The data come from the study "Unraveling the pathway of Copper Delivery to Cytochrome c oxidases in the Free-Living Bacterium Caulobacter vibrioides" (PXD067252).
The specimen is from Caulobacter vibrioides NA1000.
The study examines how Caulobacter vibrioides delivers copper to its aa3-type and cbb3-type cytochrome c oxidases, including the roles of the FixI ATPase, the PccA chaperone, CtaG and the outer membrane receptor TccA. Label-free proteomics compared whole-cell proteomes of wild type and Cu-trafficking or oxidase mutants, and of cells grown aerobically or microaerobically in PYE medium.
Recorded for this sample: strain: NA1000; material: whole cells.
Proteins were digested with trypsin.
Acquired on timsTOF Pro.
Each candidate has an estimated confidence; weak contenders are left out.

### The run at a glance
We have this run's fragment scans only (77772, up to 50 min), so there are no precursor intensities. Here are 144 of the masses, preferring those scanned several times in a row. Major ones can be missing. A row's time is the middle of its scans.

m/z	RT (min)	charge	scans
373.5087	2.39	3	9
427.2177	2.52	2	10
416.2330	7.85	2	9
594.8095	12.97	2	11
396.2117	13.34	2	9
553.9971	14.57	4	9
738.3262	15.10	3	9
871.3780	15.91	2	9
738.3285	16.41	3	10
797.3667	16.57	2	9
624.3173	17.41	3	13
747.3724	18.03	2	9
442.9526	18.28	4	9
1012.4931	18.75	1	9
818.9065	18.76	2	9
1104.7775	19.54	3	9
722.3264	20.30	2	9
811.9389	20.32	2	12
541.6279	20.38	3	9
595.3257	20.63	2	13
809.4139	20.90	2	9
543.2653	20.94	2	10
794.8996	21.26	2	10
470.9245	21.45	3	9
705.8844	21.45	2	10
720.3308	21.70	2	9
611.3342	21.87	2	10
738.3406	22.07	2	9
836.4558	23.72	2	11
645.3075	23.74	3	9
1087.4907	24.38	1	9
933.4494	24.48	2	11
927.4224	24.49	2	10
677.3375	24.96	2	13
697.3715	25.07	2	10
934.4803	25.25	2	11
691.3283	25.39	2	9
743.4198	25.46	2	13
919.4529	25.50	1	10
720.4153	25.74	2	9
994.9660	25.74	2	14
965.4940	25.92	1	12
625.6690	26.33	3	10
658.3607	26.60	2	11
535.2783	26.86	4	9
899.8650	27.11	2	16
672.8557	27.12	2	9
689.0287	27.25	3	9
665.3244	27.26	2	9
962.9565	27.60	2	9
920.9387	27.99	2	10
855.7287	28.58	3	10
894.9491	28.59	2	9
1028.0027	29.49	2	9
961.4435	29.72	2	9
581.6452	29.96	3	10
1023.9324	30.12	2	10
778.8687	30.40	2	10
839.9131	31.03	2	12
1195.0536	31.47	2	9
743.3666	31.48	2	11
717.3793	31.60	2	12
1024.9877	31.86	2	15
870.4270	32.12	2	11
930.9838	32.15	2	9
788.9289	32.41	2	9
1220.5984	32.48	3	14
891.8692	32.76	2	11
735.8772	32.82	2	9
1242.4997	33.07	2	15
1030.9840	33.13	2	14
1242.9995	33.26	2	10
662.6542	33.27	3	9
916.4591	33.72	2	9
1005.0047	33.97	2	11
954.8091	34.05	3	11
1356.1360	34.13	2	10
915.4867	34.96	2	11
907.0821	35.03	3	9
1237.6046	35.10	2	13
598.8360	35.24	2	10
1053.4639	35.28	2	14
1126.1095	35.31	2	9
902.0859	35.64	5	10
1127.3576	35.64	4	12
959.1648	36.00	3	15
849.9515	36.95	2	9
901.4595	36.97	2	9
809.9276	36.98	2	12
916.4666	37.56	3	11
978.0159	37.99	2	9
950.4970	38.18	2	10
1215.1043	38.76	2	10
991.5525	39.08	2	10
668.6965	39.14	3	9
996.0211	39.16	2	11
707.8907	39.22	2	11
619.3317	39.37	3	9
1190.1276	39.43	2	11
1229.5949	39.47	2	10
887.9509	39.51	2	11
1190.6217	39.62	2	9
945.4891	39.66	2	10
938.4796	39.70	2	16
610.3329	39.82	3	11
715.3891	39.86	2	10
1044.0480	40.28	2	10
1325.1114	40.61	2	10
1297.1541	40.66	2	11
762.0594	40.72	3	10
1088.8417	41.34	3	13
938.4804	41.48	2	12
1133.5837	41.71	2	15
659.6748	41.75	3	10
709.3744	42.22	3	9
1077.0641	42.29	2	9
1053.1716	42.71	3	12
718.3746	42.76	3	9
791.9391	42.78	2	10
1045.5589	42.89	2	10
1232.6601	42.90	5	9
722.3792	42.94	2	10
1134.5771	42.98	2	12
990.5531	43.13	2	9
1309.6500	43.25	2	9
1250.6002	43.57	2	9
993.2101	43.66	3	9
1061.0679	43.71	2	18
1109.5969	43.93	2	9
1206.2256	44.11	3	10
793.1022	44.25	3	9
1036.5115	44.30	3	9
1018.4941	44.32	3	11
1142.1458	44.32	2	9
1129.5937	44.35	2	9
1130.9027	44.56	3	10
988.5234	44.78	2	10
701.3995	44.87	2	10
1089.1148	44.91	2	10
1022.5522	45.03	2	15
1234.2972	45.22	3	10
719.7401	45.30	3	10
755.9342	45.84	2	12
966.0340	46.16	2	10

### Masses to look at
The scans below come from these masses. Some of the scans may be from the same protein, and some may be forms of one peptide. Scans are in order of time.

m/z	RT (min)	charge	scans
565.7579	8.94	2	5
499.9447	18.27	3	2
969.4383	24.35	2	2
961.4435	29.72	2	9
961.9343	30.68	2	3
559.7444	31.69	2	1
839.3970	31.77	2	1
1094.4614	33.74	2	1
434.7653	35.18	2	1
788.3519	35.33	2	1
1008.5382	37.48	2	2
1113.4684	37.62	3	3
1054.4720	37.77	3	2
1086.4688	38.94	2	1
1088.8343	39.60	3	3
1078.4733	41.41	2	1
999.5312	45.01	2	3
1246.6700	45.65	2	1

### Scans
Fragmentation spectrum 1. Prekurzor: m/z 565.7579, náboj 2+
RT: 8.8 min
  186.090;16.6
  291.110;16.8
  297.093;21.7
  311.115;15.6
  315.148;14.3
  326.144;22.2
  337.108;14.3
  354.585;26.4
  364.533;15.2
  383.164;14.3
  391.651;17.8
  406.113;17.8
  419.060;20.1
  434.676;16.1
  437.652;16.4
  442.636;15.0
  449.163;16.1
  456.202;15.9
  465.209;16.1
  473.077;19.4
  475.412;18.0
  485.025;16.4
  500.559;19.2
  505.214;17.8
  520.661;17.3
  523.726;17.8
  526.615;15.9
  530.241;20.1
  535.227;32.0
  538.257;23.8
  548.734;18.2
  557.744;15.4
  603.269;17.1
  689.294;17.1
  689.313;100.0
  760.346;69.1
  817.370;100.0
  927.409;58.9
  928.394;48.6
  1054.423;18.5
First choice: ANQGASGDEGPK
Match confidence: 0.90
Could also be: none
Matched peaks:
  186.090;16.6 = b2
  291.110;16.8 = n/a
  297.093;21.7 = n/a
  311.115;15.6 = n/a
  315.148;14.3 = n/a
  326.144;22.2 = n/a
  337.108;14.3 = n/a
  354.585;26.4 = n/a
  364.533;15.2 = n/a
  383.164;14.3 = n/a
  391.651;17.8 = n/a
  406.113;17.8 = n/a
  419.060;20.1 = n/a
  434.676;16.1 = n/a
  437.652;16.4 = n/a
  442.636;15.0 = n/a
  449.163;16.1 = n/a
  456.202;15.9 = n/a
  465.209;16.1 = n/a
  473.077;19.4 = n/a
  475.412;18.0 = n/a
  485.025;16.4 = n/a
  500.559;19.2 = n/a
  505.214;17.8 = n/a
  520.661;17.3 = n/a
  523.726;17.8 = n/a
  526.615;15.9 = n/a
  530.241;20.1 = y11 2+
  535.227;32.0 = n/a
  538.257;23.8 = n/a
  548.734;18.2 = n/a
  557.744;15.4 = n/a
  603.269;17.1 = n/a
  689.294;17.1 = n/a
  689.313;100.0 = y7
  760.346;69.1 = y8
  817.370;100.0 = y9
  927.409;58.9 = n/a
  928.394;48.6 = y10-NH3
  1054.423;18.5 = n/a

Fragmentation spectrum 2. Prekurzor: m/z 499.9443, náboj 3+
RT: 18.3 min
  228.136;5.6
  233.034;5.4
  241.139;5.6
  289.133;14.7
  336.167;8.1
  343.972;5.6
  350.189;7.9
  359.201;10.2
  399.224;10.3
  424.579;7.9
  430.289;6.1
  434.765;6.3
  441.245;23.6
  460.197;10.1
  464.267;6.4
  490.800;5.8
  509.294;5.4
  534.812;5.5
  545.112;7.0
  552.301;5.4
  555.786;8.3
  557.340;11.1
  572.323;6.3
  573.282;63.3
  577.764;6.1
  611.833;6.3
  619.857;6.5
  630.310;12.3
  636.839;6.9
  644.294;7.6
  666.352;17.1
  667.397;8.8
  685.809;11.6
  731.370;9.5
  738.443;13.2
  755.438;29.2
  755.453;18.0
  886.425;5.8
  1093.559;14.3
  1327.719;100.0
First choice: GIGGGC[+57.0215]KLPTNKPKA
Match confidence: 0.90
Could also be: none
Matched peaks:
  228.136;5.6 = b3
  233.034;5.4 = n/a
  241.139;5.6 = n/a
  289.133;14.7 = n/a
  336.167;8.1 = n/a
  343.972;5.6 = n/a
  350.189;7.9 = n/a
  359.201;10.2 = n/a
  399.224;10.3 = n/a
  424.579;7.9 = n/a
  430.289;6.1 = n/a
  434.765;6.3 = y8 2+
  441.245;23.6 = internal-PTNK
  460.197;10.1 = n/a
  464.267;6.4 = n/a
  490.800;5.8 = n/a
  509.294;5.4 = n/a
  534.812;5.5 = n/a
  545.112;7.0 = n/a
  552.301;5.4 = n/a
  555.786;8.3 = n/a
  557.340;11.1 = y5
  572.323;6.3 = n/a
  573.282;63.3 = n/a
  577.764;6.1 = n/a
  611.833;6.3 = n/a
  619.857;6.5 = n/a
  630.310;12.3 = b7
  636.839;6.9 = n/a
  644.294;7.6 = n/a
  666.352;17.1 = n/a
  667.397;8.8 = n/a
  685.809;11.6 = n/a
  731.370;9.5 = n/a
  738.443;13.2 = n/a
  755.438;29.2 = y7
  755.453;18.0 = n/a
  886.425;5.8 = n/a
  1093.559;14.3 = n/a
  1327.719;100.0 = y13

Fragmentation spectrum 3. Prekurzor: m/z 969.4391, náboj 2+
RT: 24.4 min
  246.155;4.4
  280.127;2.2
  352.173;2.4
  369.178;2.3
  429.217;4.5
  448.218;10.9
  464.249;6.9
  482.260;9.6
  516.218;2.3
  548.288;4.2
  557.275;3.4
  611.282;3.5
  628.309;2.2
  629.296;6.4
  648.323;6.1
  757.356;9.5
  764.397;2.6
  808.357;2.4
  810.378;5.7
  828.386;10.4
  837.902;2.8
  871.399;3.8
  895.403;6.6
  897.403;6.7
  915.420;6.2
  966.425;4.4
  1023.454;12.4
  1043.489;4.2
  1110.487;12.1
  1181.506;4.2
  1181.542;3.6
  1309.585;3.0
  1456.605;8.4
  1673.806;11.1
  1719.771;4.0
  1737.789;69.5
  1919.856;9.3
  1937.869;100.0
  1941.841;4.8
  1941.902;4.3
First choice: EAPAIM[+15.9949]QASGASC[+57.0215]TVSDAR
Match confidence: 0.80
Could also be: EAPALM[+15.9949]QASGASC[+57.0215]TVSDAR (0.20)
Leucine and isoleucine cannot be told apart here.
Matched peaks for the leading candidate:
  246.155;4.4 = y2
  280.127;2.2 = b3-H2O
  352.173;2.4 = n/a
  369.178;2.3 = b4
  429.217;4.5 = internal-PAIM[+15.9949]
  448.218;10.9 = y4
  464.249;6.9 = b5-H2O
  482.260;9.6 = b5
  516.218;2.3 = n/a
  548.288;4.2 = n/a
  557.275;3.4 = internal-PAIM[+15.9949]Q
  611.282;3.5 = b6-H2O
  628.309;2.2 = internal-PAIM[+15.9949]QA
  629.296;6.4 = b6
  648.323;6.1 = y6
  757.356;9.5 = b7
  764.397;2.6 = b8-CH4SO
  808.357;2.4 = y7
  810.378;5.7 = b8-H2O
  828.386;10.4 = b8
  837.902;2.8 = n/a
  871.399;3.8 = n/a
  895.403;6.6 = y8
  897.403;6.7 = b9-H2O
  915.420;6.2 = b9
  966.425;4.4 = y9
  1023.454;12.4 = y10
  1043.489;4.2 = b11
  1110.487;12.1 = y11
  1181.506;4.2 = y12
  1181.542;3.6 = n/a
  1309.585;3.0 = y13
  1456.605;8.4 = y14
  1673.806;11.1 = n/a
  1719.771;4.0 = y17-H2O
  1737.789;69.5 = y17
  1919.856;9.3 = n/a
  1937.869;100.0 = precursor
  1941.841;4.8 = n/a
  1941.902;4.3 = n/a

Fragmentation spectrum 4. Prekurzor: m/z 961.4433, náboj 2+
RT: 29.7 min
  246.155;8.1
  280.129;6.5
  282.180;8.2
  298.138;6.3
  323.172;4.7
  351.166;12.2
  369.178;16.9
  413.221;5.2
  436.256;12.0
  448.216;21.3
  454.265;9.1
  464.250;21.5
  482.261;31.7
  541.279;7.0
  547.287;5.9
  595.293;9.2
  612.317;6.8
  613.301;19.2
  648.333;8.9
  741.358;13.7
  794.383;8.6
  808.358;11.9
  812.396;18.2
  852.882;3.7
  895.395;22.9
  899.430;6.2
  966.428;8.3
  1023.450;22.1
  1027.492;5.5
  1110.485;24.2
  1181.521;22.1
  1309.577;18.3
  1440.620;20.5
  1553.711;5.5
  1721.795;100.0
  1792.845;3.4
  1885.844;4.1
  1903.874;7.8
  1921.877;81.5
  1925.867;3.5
First choice: EAPAIMQASGASC[+57.0215]TVSDAR
Match confidence: 0.80
Could also be: EAPALMQASGASC[+57.0215]TVSDAR (0.20)
Leucine and isoleucine cannot be told apart here.
Matched peaks for the leading candidate:
  246.155;8.1 = y2
  280.129;6.5 = b3-H2O
  282.180;8.2 = internal-PAI
  298.138;6.3 = b3
  323.172;4.7 = n/a
  351.166;12.2 = b4-H2O
  369.178;16.9 = b4
  413.221;5.2 = internal-PAIM
  436.256;12.0 = n/a
  448.216;21.3 = y4
  454.265;9.1 = a5
  464.250;21.5 = b5-H2O
  482.261;31.7 = b5
  541.279;7.0 = internal-PAIMQ
  547.287;5.9 = y5
  595.293;9.2 = b6-H2O
  612.317;6.8 = internal-PAIMQA
  613.301;19.2 = b6
  648.333;8.9 = y6
  741.358;13.7 = b7
  794.383;8.6 = b8-H2O
  808.358;11.9 = y7
  812.396;18.2 = b8
  852.882;3.7 = y17-NH3 2+
  895.395;22.9 = y8
  899.430;6.2 = b9
  966.428;8.3 = y9
  1023.450;22.1 = y10
  1027.492;5.5 = b11
  1110.485;24.2 = y11
  1181.521;22.1 = y12
  1309.577;18.3 = y13
  1440.620;20.5 = y14
  1553.711;5.5 = y15
  1721.795;100.0 = y17
  1792.845;3.4 = y18
  1885.844;4.1 = n/a
  1903.874;7.8 = n/a
  1921.877;81.5 = precursor
  1925.867;3.5 = n/a

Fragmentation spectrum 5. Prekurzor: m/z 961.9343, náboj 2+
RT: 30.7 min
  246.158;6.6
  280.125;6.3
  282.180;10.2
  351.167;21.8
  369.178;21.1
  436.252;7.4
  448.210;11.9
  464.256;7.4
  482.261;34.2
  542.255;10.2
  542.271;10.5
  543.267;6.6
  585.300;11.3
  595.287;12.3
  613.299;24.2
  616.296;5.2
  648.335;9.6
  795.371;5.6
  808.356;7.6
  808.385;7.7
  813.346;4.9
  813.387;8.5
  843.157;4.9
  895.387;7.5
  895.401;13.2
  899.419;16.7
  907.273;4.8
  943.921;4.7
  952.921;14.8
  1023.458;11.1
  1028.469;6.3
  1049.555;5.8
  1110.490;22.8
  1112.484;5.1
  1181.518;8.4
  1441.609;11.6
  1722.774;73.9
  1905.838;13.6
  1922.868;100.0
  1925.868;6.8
First choice: EAPAIMQ[+0.9840]ASGASC[+57.0215]TVSDAR
Match confidence: 0.98
Could also be: none
Matched peaks:
  246.158;6.6 = y2
  280.125;6.3 = b3-H2O
  282.180;10.2 = internal-PAI
  351.167;21.8 = b4-H2O
  369.178;21.1 = b4
  436.252;7.4 = n/a
  448.210;11.9 = y4
  464.256;7.4 = b5-H2O
  482.261;34.2 = b5
  542.255;10.2 = n/a
  542.271;10.5 = n/a
  543.267;6.6 = n/a
  585.300;11.3 = n/a
  595.287;12.3 = b6-H2O
  613.299;24.2 = b6
  616.296;5.2 = n/a
  648.335;9.6 = y6
  795.371;5.6 = b8-H2O
  808.356;7.6 = y7
  808.385;7.7 = n/a
  813.346;4.9 = n/a
  813.387;8.5 = b8
  843.157;4.9 = n/a
  895.387;7.5 = y8
  895.401;13.2 = n/a
  899.419;16.7 = n/a
  907.273;4.8 = n/a
  943.921;4.7 = n/a
  952.921;14.8 = precursor-H2O 2+
  1023.458;11.1 = y10
  1028.469;6.3 = b11
  1049.555;5.8 = n/a
  1110.490;22.8 = y11
  1112.484;5.1 = n/a
  1181.518;8.4 = y12
  1441.609;11.6 = y14
  1722.774;73.9 = y17
  1905.838;13.6 = n/a
  1922.868;100.0 = precursor
  1925.868;6.8 = n/a

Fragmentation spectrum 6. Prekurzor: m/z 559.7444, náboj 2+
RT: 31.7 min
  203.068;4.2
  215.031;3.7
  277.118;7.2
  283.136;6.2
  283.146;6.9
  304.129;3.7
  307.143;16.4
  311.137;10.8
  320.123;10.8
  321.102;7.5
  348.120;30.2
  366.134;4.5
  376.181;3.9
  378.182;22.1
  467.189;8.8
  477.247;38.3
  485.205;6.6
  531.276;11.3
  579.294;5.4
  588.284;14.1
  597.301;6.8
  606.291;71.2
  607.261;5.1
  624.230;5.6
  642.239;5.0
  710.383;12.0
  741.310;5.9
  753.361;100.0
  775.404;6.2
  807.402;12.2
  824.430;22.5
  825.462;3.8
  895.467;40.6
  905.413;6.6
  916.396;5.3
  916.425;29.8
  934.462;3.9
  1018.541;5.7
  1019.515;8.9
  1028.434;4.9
First choice: N[+0.9840]SYFEVAC[+57.0215]K
Match confidence: 0.99
Could also be: none
Matched peaks:
  203.068;4.2 = b2
  215.031;3.7 = n/a
  277.118;7.2 = internal-FE
  283.136;6.2 = n/a
  283.146;6.9 = internal-YF-CO
  304.129;3.7 = n/a
  307.143;16.4 = y2
  311.137;10.8 = internal-YF
  320.123;10.8 = n/a
  321.102;7.5 = n/a
  348.120;30.2 = b3-H2O
  366.134;4.5 = b3
  376.181;3.9 = n/a
  378.182;22.1 = y3
  467.189;8.8 = n/a
  477.247;38.3 = y4
  485.205;6.6 = n/a
  531.276;11.3 = n/a
  579.294;5.4 = n/a
  588.284;14.1 = y5-H2O
  597.301;6.8 = n/a
  606.291;71.2 = y5
  607.261;5.1 = n/a
  624.230;5.6 = b5-H2O
  642.239;5.0 = b5
  710.383;12.0 = n/a
  741.310;5.9 = b6
  753.361;100.0 = y6
  775.404;6.2 = n/a
  807.402;12.2 = n/a
  824.430;22.5 = n/a
  825.462;3.8 = n/a
  895.467;40.6 = n/a
  905.413;6.6 = n/a
  916.396;5.3 = n/a
  916.425;29.8 = y7
  934.462;3.9 = n/a
  1018.541;5.7 = n/a
  1019.515;8.9 = n/a
  1028.434;4.9 = n/a

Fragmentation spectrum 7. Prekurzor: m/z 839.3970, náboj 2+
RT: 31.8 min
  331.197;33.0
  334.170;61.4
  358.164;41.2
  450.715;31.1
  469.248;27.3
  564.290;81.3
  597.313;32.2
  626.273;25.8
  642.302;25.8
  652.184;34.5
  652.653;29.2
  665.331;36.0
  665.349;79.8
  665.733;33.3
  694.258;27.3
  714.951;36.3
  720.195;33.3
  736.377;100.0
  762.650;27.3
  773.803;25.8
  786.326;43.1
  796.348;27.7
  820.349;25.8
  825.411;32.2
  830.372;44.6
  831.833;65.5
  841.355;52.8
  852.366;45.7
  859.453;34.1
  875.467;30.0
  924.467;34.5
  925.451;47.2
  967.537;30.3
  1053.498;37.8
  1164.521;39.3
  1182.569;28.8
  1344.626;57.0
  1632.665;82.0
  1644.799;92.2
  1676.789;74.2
First choice: GYIYQQ[+0.9840]TSATGAFNR
Match confidence: 0.80
Could also be: other (0.20)
Matched peaks:
  331.197;33.0 = n/a
  334.170;61.4 = b3
  358.164;41.2 = n/a
  450.715;31.1 = n/a
  469.248;27.3 = n/a
  564.290;81.3 = y5
  597.313;32.2 = n/a
  626.273;25.8 = n/a
  642.302;25.8 = n/a
  652.184;34.5 = n/a
  652.653;29.2 = n/a
  665.331;36.0 = y6
  665.349;79.8 = n/a
  665.733;33.3 = n/a
  694.258;27.3 = n/a
  714.951;36.3 = n/a
  720.195;33.3 = n/a
  736.377;100.0 = y7
  762.650;27.3 = n/a
  773.803;25.8 = n/a
  786.326;43.1 = n/a
  796.348;27.7 = n/a
  820.349;25.8 = n/a
  825.411;32.2 = n/a
  830.372;44.6 = n/a
  831.833;65.5 = n/a
  841.355;52.8 = n/a
  852.366;45.7 = n/a
  859.453;34.1 = n/a
  875.467;30.0 = n/a
  924.467;34.5 = y9
  925.451;47.2 = n/a
  967.537;30.3 = n/a
  1053.498;37.8 = y10
  1164.521;39.3 = y11-NH3
  1182.569;28.8 = n/a
  1344.626;57.0 = y12
  1632.665;82.0 = n/a
  1644.799;92.2 = n/a
  1676.789;74.2 = n/a

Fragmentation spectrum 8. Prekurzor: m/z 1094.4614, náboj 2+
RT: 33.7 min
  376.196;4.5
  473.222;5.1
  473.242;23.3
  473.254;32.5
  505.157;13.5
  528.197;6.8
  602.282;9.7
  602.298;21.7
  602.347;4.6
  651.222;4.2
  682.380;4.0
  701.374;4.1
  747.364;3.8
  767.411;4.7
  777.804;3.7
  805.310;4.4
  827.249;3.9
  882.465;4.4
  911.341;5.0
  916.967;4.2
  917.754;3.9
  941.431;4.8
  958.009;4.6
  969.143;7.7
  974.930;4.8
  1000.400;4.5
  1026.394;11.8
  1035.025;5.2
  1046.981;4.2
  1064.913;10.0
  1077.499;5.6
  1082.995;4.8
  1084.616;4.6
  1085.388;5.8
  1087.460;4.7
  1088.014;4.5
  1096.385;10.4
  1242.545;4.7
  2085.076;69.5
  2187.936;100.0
First choice: SAM[+15.9949]EESM[+15.9949]LDFAENVEPNSR
Match confidence: 0.90
Could also be: none
Matched peaks:
  376.196;4.5 = y3
  473.222;5.1 = n/a
  473.242;23.3 = y4
  473.254;32.5 = n/a
  505.157;13.5 = n/a
  528.197;6.8 = n/a
  602.282;9.7 = y5
  602.298;21.7 = n/a
  602.347;4.6 = n/a
  651.222;4.2 = b6
  682.380;4.0 = n/a
  701.374;4.1 = n/a
  747.364;3.8 = n/a
  767.411;4.7 = n/a
  777.804;3.7 = n/a
  805.310;4.4 = n/a
  827.249;3.9 = n/a
  882.465;4.4 = n/a
  911.341;5.0 = b8
  916.967;4.2 = n/a
  917.754;3.9 = n/a
  941.431;4.8 = n/a
  958.009;4.6 = n/a
  969.143;7.7 = n/a
  974.930;4.8 = n/a
  1000.400;4.5 = n/a
  1026.394;11.8 = n/a
  1035.025;5.2 = n/a
  1046.981;4.2 = n/a
  1064.913;10.0 = n/a
  1077.499;5.6 = n/a
  1082.995;4.8 = n/a
  1084.616;4.6 = n/a
  1085.388;5.8 = n/a
  1087.460;4.7 = n/a
  1088.014;4.5 = n/a
  1096.385;10.4 = n/a
  1242.545;4.7 = n/a
  2085.076;69.5 = n/a
  2187.936;100.0 = n/a

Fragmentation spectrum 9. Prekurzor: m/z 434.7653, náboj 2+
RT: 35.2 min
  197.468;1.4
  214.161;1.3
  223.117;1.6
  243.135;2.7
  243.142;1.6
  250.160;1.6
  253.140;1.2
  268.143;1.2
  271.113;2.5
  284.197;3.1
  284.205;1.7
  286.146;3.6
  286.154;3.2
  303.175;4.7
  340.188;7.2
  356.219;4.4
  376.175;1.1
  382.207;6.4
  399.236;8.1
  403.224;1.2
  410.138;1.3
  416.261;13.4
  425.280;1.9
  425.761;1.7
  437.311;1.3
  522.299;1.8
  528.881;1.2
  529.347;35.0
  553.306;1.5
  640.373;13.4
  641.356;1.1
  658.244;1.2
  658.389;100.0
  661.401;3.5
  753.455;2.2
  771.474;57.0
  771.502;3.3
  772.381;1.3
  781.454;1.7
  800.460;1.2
First choice: unknown

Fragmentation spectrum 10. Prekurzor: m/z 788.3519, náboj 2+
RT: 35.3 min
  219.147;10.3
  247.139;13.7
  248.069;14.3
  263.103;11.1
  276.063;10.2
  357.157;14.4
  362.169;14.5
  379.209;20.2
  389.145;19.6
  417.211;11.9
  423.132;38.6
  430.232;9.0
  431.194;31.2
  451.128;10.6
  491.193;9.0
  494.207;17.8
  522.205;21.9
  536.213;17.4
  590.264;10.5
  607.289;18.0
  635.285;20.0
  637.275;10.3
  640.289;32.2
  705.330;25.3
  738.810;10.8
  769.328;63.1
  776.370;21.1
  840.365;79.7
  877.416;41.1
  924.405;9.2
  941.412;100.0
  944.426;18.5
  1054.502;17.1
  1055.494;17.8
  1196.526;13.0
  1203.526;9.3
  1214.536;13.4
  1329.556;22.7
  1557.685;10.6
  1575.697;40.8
First choice: VFDC[+57.0215]LTAEM[+15.9949]NGFR
Match confidence: 0.85
Could also be: VFDC[+57.0215]LTAEMNGYR (0.15)
Another sequence also explains some of the peaks.
Matched peaks for the leading candidate:
  219.147;10.3 = a2
  247.139;13.7 = b2
  248.069;14.3 = internal-DC[+57.0215]-CO
  263.103;11.1 = internal-FD
  276.063;10.2 = internal-DC[+57.0215]
  357.157;14.4 = n/a
  362.169;14.5 = b3
  379.209;20.2 = y3
  389.145;19.6 = n/a
  417.211;11.9 = n/a
  423.132;38.6 = internal-FDC[+57.0215]
  430.232;9.0 = n/a
  431.194;31.2 = n/a
  451.128;10.6 = n/a
  491.193;9.0 = n/a
  494.207;17.8 = a4
  522.205;21.9 = b4
  536.213;17.4 = internal-FDC[+57.0215]L
  590.264;10.5 = n/a
  607.289;18.0 = a5
  635.285;20.0 = b5
  637.275;10.3 = n/a
  640.289;32.2 = y5
  705.330;25.3 = y6-CH4SO
  738.810;10.8 = y12 2+
  769.328;63.1 = y6
  776.370;21.1 = y7-CH4SO
  840.365;79.7 = y7
  877.416;41.1 = y8-CH4SO
  924.405;9.2 = y8-NH3
  941.412;100.0 = y8
  944.426;18.5 = n/a
  1054.502;17.1 = y9
  1055.494;17.8 = n/a
  1196.526;13.0 = y10-H2O
  1203.526;9.3 = n/a
  1214.536;13.4 = y10
  1329.556;22.7 = y11
  1557.685;10.6 = n/a
  1575.697;40.8 = precursor

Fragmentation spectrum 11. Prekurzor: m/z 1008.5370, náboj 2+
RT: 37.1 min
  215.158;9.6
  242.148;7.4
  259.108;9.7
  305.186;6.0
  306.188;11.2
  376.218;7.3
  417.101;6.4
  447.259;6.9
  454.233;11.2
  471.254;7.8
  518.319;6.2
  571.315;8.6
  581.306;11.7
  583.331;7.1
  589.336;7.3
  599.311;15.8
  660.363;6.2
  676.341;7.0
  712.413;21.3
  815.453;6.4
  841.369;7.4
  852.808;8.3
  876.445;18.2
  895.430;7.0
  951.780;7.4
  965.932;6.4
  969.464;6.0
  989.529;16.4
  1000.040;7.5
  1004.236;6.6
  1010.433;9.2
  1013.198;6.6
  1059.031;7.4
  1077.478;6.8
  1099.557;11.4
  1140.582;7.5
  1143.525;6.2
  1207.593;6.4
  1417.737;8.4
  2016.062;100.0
First choice: QTQLQIVDTLN[+0.9840]TAAAAAGTK
Match confidence: 0.95
Could also be: none
Matched peaks:
  215.158;9.6 = n/a
  242.148;7.4 = n/a
  259.108;9.7 = n/a
  305.186;6.0 = y3
  306.188;11.2 = n/a
  376.218;7.3 = y4
  417.101;6.4 = n/a
  447.259;6.9 = y5
  454.233;11.2 = b4-NH3
  471.254;7.8 = b4
  518.319;6.2 = n/a
  571.315;8.6 = y7-H2O
  581.306;11.7 = b5-H2O
  583.331;7.1 = n/a
  589.336;7.3 = y7
  599.311;15.8 = b5
  660.363;6.2 = y8
  676.341;7.0 = n/a
  712.413;21.3 = b6
  815.453;6.4 = n/a
  841.369;7.4 = n/a
  852.808;8.3 = n/a
  876.445;18.2 = y10
  895.430;7.0 = n/a
  951.780;7.4 = n/a
  965.932;6.4 = n/a
  969.464;6.0 = n/a
  989.529;16.4 = y11
  1000.040;7.5 = precursor-NH3 2+
  1004.236;6.6 = n/a
  1010.433;9.2 = n/a
  1013.198;6.6 = n/a
  1059.031;7.4 = n/a
  1077.478;6.8 = n/a
  1099.557;11.4 = n/a
  1140.582;7.5 = n/a
  1143.525;6.2 = n/a
  1207.593;6.4 = n/a
  1417.737;8.4 = y15
  2016.062;100.0 = precursor

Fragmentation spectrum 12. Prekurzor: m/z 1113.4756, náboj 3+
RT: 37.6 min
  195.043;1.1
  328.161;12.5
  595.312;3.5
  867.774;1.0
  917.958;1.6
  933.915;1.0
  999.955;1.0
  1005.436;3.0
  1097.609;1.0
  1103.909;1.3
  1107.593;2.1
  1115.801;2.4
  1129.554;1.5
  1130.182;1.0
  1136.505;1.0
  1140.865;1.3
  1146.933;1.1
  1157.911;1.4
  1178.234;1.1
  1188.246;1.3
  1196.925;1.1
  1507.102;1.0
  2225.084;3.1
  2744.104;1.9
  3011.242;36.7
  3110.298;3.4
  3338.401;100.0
First choice: NNVPGIDADC[+57.0215]GGAC[+57.0215]AC[+57.0215]ATC[+57.0215]HVYVDEAWLDK
Match confidence: 0.60
Could also be: other (0.40)
Matched peaks:
  195.043;1.1 = n/a
  328.161;12.5 = b3
  595.312;3.5 = b6
  867.774;1.0 = n/a
  917.958;1.6 = n/a
  933.915;1.0 = y15 2+
  999.955;1.0 = n/a
  1005.436;3.0 = n/a
  1097.609;1.0 = n/a
  1103.909;1.3 = n/a
  1107.593;2.1 = n/a
  1115.801;2.4 = n/a
  1129.554;1.5 = n/a
  1130.182;1.0 = n/a
  1136.505;1.0 = n/a
  1140.865;1.3 = n/a
  1146.933;1.1 = n/a
  1157.911;1.4 = n/a
  1178.234;1.1 = n/a
  1188.246;1.3 = n/a
  1196.925;1.1 = n/a
  1507.102;1.0 = n/a
  2225.084;3.1 = n/a
  2744.104;1.9 = y24
  3011.242;36.7 = y27
  3110.298;3.4 = y28
  3338.401;100.0 = precursor

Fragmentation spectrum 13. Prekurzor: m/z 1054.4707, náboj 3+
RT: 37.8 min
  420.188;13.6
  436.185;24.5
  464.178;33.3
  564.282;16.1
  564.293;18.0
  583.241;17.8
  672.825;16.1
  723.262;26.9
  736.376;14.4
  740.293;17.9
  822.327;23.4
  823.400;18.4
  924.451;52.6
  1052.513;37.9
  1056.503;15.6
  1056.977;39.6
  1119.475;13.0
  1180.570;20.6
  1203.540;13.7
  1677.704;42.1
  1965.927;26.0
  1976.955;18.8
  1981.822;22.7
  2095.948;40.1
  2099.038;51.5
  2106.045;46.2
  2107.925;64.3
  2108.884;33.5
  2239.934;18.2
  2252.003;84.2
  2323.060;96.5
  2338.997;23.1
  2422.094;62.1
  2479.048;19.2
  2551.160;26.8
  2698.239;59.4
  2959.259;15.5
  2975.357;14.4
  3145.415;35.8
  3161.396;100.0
First choice: ADNYFEVAC[+57.0215]DDGKGYIYQQTSATGAFNR
Match confidence: 0.90
Could also be: none
Matched peaks:
  420.188;13.6 = internal-YQQ
  436.185;24.5 = a4
  464.178;33.3 = b4
  564.282;16.1 = n/a
  564.293;18.0 = y5
  583.241;17.8 = n/a
  672.825;16.1 = n/a
  723.262;26.9 = b6-NH3
  736.376;14.4 = y7
  740.293;17.9 = b6
  822.327;23.4 = b7-NH3
  823.400;18.4 = y8
  924.451;52.6 = y9
  1052.513;37.9 = y10
  1056.503;15.6 = n/a
  1056.977;39.6 = n/a
  1119.475;13.0 = b19 2+
  1180.570;20.6 = y11
  1203.540;13.7 = n/a
  1677.704;42.1 = n/a
  1965.927;26.0 = n/a
  1976.955;18.8 = y18
  1981.822;22.7 = b17
  2095.948;40.1 = n/a
  2099.038;51.5 = n/a
  2106.045;46.2 = n/a
  2107.925;64.3 = n/a
  2108.884;33.5 = n/a
  2239.934;18.2 = n/a
  2252.003;84.2 = y20
  2323.060;96.5 = y21
  2338.997;23.1 = b20
  2422.094;62.1 = y22
  2479.048;19.2 = b22-H2O
  2551.160;26.8 = y23
  2698.239;59.4 = y24
  2959.259;15.5 = n/a
  2975.357;14.4 = y26
  3145.415;35.8 = n/a
  3161.396;100.0 = precursor

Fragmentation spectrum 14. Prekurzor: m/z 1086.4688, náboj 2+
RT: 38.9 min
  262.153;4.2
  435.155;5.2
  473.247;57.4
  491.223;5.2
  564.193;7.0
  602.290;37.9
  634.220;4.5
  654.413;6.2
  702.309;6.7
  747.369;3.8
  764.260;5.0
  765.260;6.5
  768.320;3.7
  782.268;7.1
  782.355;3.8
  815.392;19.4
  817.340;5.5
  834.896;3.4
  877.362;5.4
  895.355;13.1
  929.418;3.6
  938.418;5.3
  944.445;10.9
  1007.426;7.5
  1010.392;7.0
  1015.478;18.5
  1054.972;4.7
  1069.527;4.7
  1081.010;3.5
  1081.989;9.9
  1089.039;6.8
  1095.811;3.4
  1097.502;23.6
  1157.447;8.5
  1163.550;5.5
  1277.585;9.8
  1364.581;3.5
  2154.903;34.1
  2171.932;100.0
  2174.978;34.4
Against scan 8, this peptide measures about 15.99 Da lighter. Shared peaks include scan 8's y4 and y5. Moved by the same mass: that scan's b8 to 895.36.
First choice: SAM[+15.9949]EESMLDFAENVEPNSR
Match confidence: 0.99
Could also be: none
Matched peaks:
  262.153;4.2 = y2
  435.155;5.2 = b4
  473.247;57.4 = y4
  491.223;5.2 = n/a
  564.193;7.0 = b5
  602.290;37.9 = y5
  634.220;4.5 = n/a
  654.413;6.2 = n/a
  702.309;6.7 = n/a
  747.369;3.8 = n/a
  764.260;5.0 = b7-H2O
  765.260;6.5 = n/a
  768.320;3.7 = n/a
  782.268;7.1 = b7
  782.355;3.8 = n/a
  815.392;19.4 = y7
  817.340;5.5 = n/a
  834.896;3.4 = n/a
  877.362;5.4 = n/a
  895.355;13.1 = b8
  929.418;3.6 = n/a
  938.418;5.3 = n/a
  944.445;10.9 = y8
  1007.426;7.5 = y17 2+
  1010.392;7.0 = b9
  1015.478;18.5 = y9
  1054.972;4.7 = n/a
  1069.527;4.7 = n/a
  1081.010;3.5 = n/a
  1081.989;9.9 = n/a
  1089.039;6.8 = n/a
  1095.811;3.4 = n/a
  1097.502;23.6 = n/a
  1157.447;8.5 = b10
  1163.550;5.5 = n/a
  1277.585;9.8 = y11
  1364.581;3.5 = n/a
  2154.903;34.1 = n/a
  2171.932;100.0 = precursor
  2174.978;34.4 = n/a

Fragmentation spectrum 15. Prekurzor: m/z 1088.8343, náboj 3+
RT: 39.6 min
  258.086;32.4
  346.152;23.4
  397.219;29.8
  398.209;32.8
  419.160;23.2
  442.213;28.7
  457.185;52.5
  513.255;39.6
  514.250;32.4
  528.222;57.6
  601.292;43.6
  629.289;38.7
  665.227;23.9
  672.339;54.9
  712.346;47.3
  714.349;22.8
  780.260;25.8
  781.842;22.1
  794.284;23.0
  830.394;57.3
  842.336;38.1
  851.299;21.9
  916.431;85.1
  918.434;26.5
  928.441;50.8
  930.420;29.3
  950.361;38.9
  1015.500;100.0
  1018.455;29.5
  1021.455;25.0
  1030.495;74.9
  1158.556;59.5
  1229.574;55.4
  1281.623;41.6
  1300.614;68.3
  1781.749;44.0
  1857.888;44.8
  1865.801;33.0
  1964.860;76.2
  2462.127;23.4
First choice: AIPC[+57.0215]AQAGFVGGGC[+57.0215]TMTDAVAAQTEQAGFYSK
Match confidence: 0.90
Could also be: none
Matched peaks:
  258.086;32.4 = n/a
  346.152;23.4 = n/a
  397.219;29.8 = n/a
  398.209;32.8 = n/a
  419.160;23.2 = internal-MTDA
  442.213;28.7 = b4
  457.185;52.5 = internal-PC[+57.0215]AQ
  513.255;39.6 = b5
  514.250;32.4 = n/a
  528.222;57.6 = internal-PC[+57.0215]AQA
  601.292;43.6 = y5
  629.289;38.7 = n/a
  665.227;23.9 = n/a
  672.339;54.9 = y6
  712.346;47.3 = b7
  714.349;22.8 = n/a
  780.260;25.8 = n/a
  781.842;22.1 = n/a
  794.284;23.0 = n/a
  830.394;57.3 = n/a
  842.336;38.1 = n/a
  851.299;21.9 = n/a
  916.431;85.1 = b9
  918.434;26.5 = n/a
  928.441;50.8 = n/a
  930.420;29.3 = n/a
  950.361;38.9 = n/a
  1015.500;100.0 = b10
  1018.455;29.5 = n/a
  1021.455;25.0 = n/a
  1030.495;74.9 = y9
  1158.556;59.5 = y10
  1229.574;55.4 = y11
  1281.623;41.6 = n/a
  1300.614;68.3 = y12
  1781.749;44.0 = n/a
  1857.888;44.8 = n/a
  1865.801;33.0 = b19
  1964.860;76.2 = b20
  2462.127;23.4 = n/a

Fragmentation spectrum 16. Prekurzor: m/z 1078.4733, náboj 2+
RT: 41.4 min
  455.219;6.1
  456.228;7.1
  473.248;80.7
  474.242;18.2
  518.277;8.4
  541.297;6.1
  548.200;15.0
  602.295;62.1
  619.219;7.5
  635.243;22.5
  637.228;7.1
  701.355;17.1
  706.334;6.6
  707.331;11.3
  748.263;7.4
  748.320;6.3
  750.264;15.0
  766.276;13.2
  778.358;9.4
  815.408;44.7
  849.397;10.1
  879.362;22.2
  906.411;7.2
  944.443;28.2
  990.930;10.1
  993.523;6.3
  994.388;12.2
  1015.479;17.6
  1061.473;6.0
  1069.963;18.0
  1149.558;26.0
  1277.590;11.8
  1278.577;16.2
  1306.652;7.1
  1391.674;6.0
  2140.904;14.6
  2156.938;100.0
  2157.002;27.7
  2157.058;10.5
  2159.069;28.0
Against scan 14, this peptide measures about 15.99 Da lighter. Recurring here: that scan's y4, y5, y7, y8, y9 and y11. Shifted by that mass: that scan's b5 to 548.20, b7 to 766.28, b8 to 879.36, b9 to 994.39.
First choice: SAMEESMLDFAENVEPNSR
Match confidence: 0.99
Could also be: none
Matched peaks:
  455.219;6.1 = n/a
  456.228;7.1 = y4-NH3
  473.248;80.7 = y4
  474.242;18.2 = n/a
  518.277;8.4 = n/a
  541.297;6.1 = n/a
  548.200;15.0 = b5
  602.295;62.1 = y5
  619.219;7.5 = n/a
  635.243;22.5 = b6
  637.228;7.1 = n/a
  701.355;17.1 = y6
  706.334;6.6 = n/a
  707.331;11.3 = n/a
  748.263;7.4 = b7-H2O
  748.320;6.3 = n/a
  750.264;15.0 = n/a
  766.276;13.2 = b7
  778.358;9.4 = n/a
  815.408;44.7 = y7
  849.397;10.1 = n/a
  879.362;22.2 = b8
  906.411;7.2 = n/a
  944.443;28.2 = y8
  990.930;10.1 = y17-NH3 2+
  993.523;6.3 = n/a
  994.388;12.2 = b9
  1015.479;17.6 = y9
  1061.473;6.0 = n/a
  1069.963;18.0 = precursor-NH3 2+
  1149.558;26.0 = n/a
  1277.590;11.8 = y11
  1278.577;16.2 = n/a
  1306.652;7.1 = n/a
  1391.674;6.0 = n/a
  2140.904;14.6 = n/a
  2156.938;100.0 = n/a
  2157.002;27.7 = n/a
  2157.058;10.5 = n/a
  2159.069;28.0 = n/a

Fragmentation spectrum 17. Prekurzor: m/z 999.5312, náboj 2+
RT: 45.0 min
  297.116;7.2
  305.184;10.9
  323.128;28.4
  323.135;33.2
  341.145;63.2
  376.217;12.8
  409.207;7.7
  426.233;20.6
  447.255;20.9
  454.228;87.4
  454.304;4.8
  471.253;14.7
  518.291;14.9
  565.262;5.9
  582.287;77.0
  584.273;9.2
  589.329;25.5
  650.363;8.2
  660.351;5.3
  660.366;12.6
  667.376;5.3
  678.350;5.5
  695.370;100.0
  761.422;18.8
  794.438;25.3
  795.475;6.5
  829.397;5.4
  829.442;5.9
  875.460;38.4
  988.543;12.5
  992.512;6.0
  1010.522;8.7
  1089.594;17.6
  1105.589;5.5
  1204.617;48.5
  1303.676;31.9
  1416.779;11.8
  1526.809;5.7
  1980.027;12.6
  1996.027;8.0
Relative to scan 11, this peptide measures about 18.01 Da lighter. Recurring here: that scan's y3, y4, y5, y7 and y8.
First choice: [-17.0265]-QTQLQIVDTLNTAAAAAGTK
Match confidence: 0.99
Could also be: none
Matched peaks:
  297.116;7.2 = n/a
  305.184;10.9 = y3
  323.128;28.4 = n/a
  323.135;33.2 = b3-H2O
  341.145;63.2 = b3
  376.217;12.8 = y4
  409.207;7.7 = n/a
  426.233;20.6 = a4
  447.255;20.9 = y5
  454.228;87.4 = b4
  454.304;4.8 = internal-LQIV
  471.253;14.7 = internal-TQLQ
  518.291;14.9 = y6
  565.262;5.9 = b5-NH3
  582.287;77.0 = b5
  584.273;9.2 = n/a
  589.329;25.5 = y7
  650.363;8.2 = n/a
  660.351;5.3 = n/a
  660.366;12.6 = y8
  667.376;5.3 = a6
  678.350;5.5 = b6-NH3
  695.370;100.0 = b6
  761.422;18.8 = y9
  794.438;25.3 = b7
  795.475;6.5 = n/a
  829.397;5.4 = n/a
  829.442;5.9 = n/a
  875.460;38.4 = y10
  988.543;12.5 = y11
  992.512;6.0 = b9-H2O
  1010.522;8.7 = b9
  1089.594;17.6 = y12
  1105.589;5.5 = b10-H2O
  1204.617;48.5 = y13
  1303.676;31.9 = y14
  1416.779;11.8 = y15
  1526.809;5.7 = y16-H2O
  1980.027;12.6 = n/a
  1996.027;8.0 = n/a

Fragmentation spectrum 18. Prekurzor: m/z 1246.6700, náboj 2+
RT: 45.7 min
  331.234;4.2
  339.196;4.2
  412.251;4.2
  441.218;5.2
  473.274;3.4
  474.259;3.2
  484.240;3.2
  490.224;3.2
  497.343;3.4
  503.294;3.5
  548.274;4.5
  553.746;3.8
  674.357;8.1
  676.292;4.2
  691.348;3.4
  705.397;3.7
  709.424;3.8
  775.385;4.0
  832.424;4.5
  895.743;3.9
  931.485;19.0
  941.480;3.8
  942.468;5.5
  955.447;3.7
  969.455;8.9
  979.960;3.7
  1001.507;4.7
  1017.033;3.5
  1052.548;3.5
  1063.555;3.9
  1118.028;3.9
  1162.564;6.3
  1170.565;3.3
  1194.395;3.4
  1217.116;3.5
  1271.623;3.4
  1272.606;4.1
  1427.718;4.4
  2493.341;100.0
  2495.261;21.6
First choice: AGLEFGVTGVPETYLVGSDGVIIAK
Match confidence: 0.60
Could also be: other (0.40)
Matched peaks:
  331.234;4.2 = y3
  339.196;4.2 = n/a
  412.251;4.2 = n/a
  441.218;5.2 = n/a
  473.274;3.4 = n/a
  474.259;3.2 = n/a
  484.240;3.2 = n/a
  490.224;3.2 = n/a
  497.343;3.4 = n/a
  503.294;3.5 = n/a
  548.274;4.5 = n/a
  553.746;3.8 = n/a
  674.357;8.1 = b7
  676.292;4.2 = n/a
  691.348;3.4 = n/a
  705.397;3.7 = n/a
  709.424;3.8 = n/a
  775.385;4.0 = b8
  832.424;4.5 = b9
  895.743;3.9 = n/a
  931.485;19.0 = b10
  941.480;3.8 = n/a
  942.468;5.5 = n/a
  955.447;3.7 = n/a
  969.455;8.9 = n/a
  979.960;3.7 = n/a
  1001.507;4.7 = n/a
  1017.033;3.5 = n/a
  1052.548;3.5 = n/a
  1063.555;3.9 = n/a
  1118.028;3.9 = n/a
  1162.564;6.3 = n/a
  1170.565;3.3 = n/a
  1194.395;3.4 = n/a
  1217.116;3.5 = n/a
  1271.623;3.4 = n/a
  1272.606;4.1 = n/a
  1427.718;4.4 = n/a
  2493.341;100.0 = n/a
  2495.261;21.6 = n/a

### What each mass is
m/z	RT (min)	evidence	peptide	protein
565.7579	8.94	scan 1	ANQGASGDEGPK	sspB
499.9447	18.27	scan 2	GIGGGC[+57.0215]KLPTNKPKA	Uncharacterized protein (A0A0H3C6R0)
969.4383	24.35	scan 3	EAPAIM[+15.9949]QASGASC[+57.0215]TVSDAR (I or L uncertain)	Uncharacterized protein (A0A0H3C6R0)
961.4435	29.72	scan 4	EAPAIMQASGASC[+57.0215]TVSDAR (I or L uncertain)	Uncharacterized protein (A0A0H3C6R0)
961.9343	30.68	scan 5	EAPAIMQ[+0.9840]ASGASC[+57.0215]TVSDAR	Uncharacterized protein (A0A0H3C6R0)
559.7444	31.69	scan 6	N[+0.9840]SYFEVAC[+57.0215]K	Uncharacterized protein (A0A0H3C6R0)
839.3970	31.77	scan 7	GYIYQQ[+0.9840]TSATGAFNR (uncertain)	Uncharacterized protein (A0A0H3C6R0), if the peptide is right
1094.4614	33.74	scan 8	SAM[+15.9949]EESM[+15.9949]LDFAENVEPNSR	fdxB
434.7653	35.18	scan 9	unknown	-
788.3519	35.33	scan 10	VFDC[+57.0215]LTAEM[+15.9949]NGFR	Uncharacterized protein (A0A0H3C6R0)
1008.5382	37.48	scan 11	QTQLQIVDTLN[+0.9840]TAAAAAGTK	Uncharacterized protein (A0A0H3C6R0)
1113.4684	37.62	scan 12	NNVPGIDADC[+57.0215]GGAC[+57.0215]AC[+57.0215]ATC[+57.0215]HVYVDEAWLDK (uncertain)	fdxB, if the peptide is right
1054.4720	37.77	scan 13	ADNYFEVAC[+57.0215]DDGKGYIYQQTSATGAFNR	Uncharacterized protein (A0A0H3C6R0)
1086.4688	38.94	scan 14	SAM[+15.9949]EESMLDFAENVEPNSR	fdxB
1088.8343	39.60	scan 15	AIPC[+57.0215]AQAGFVGGGC[+57.0215]TMTDAVAAQTEQAGFYSK	Uncharacterized protein (A0A0H3C6R0)
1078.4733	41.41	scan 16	SAMEESMLDFAENVEPNSR	fdxB
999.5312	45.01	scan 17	[-17.0265]-QTQLQIVDTLNTAAAAAGTK	Uncharacterized protein (A0A0H3C6R0)
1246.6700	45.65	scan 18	AGLEFGVTGVPETYLVGSDGVIIAK (uncertain)	Thiol:disulfide interchange protein tlpA (A0A0H3CED5), if the peptide is right

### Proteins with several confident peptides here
- Scans 2, 3, 4, 5, 6, 10, 11, 13, 15 and 17: 7 peptides of Uncharacterized protein (CCNA_00398, A0A0H3C6R0). These scans cover residues 49-67, 159-167, 208-227, 241-300, 349-361 and 438-452 of its 452 residues. Scan 7 may belong here too.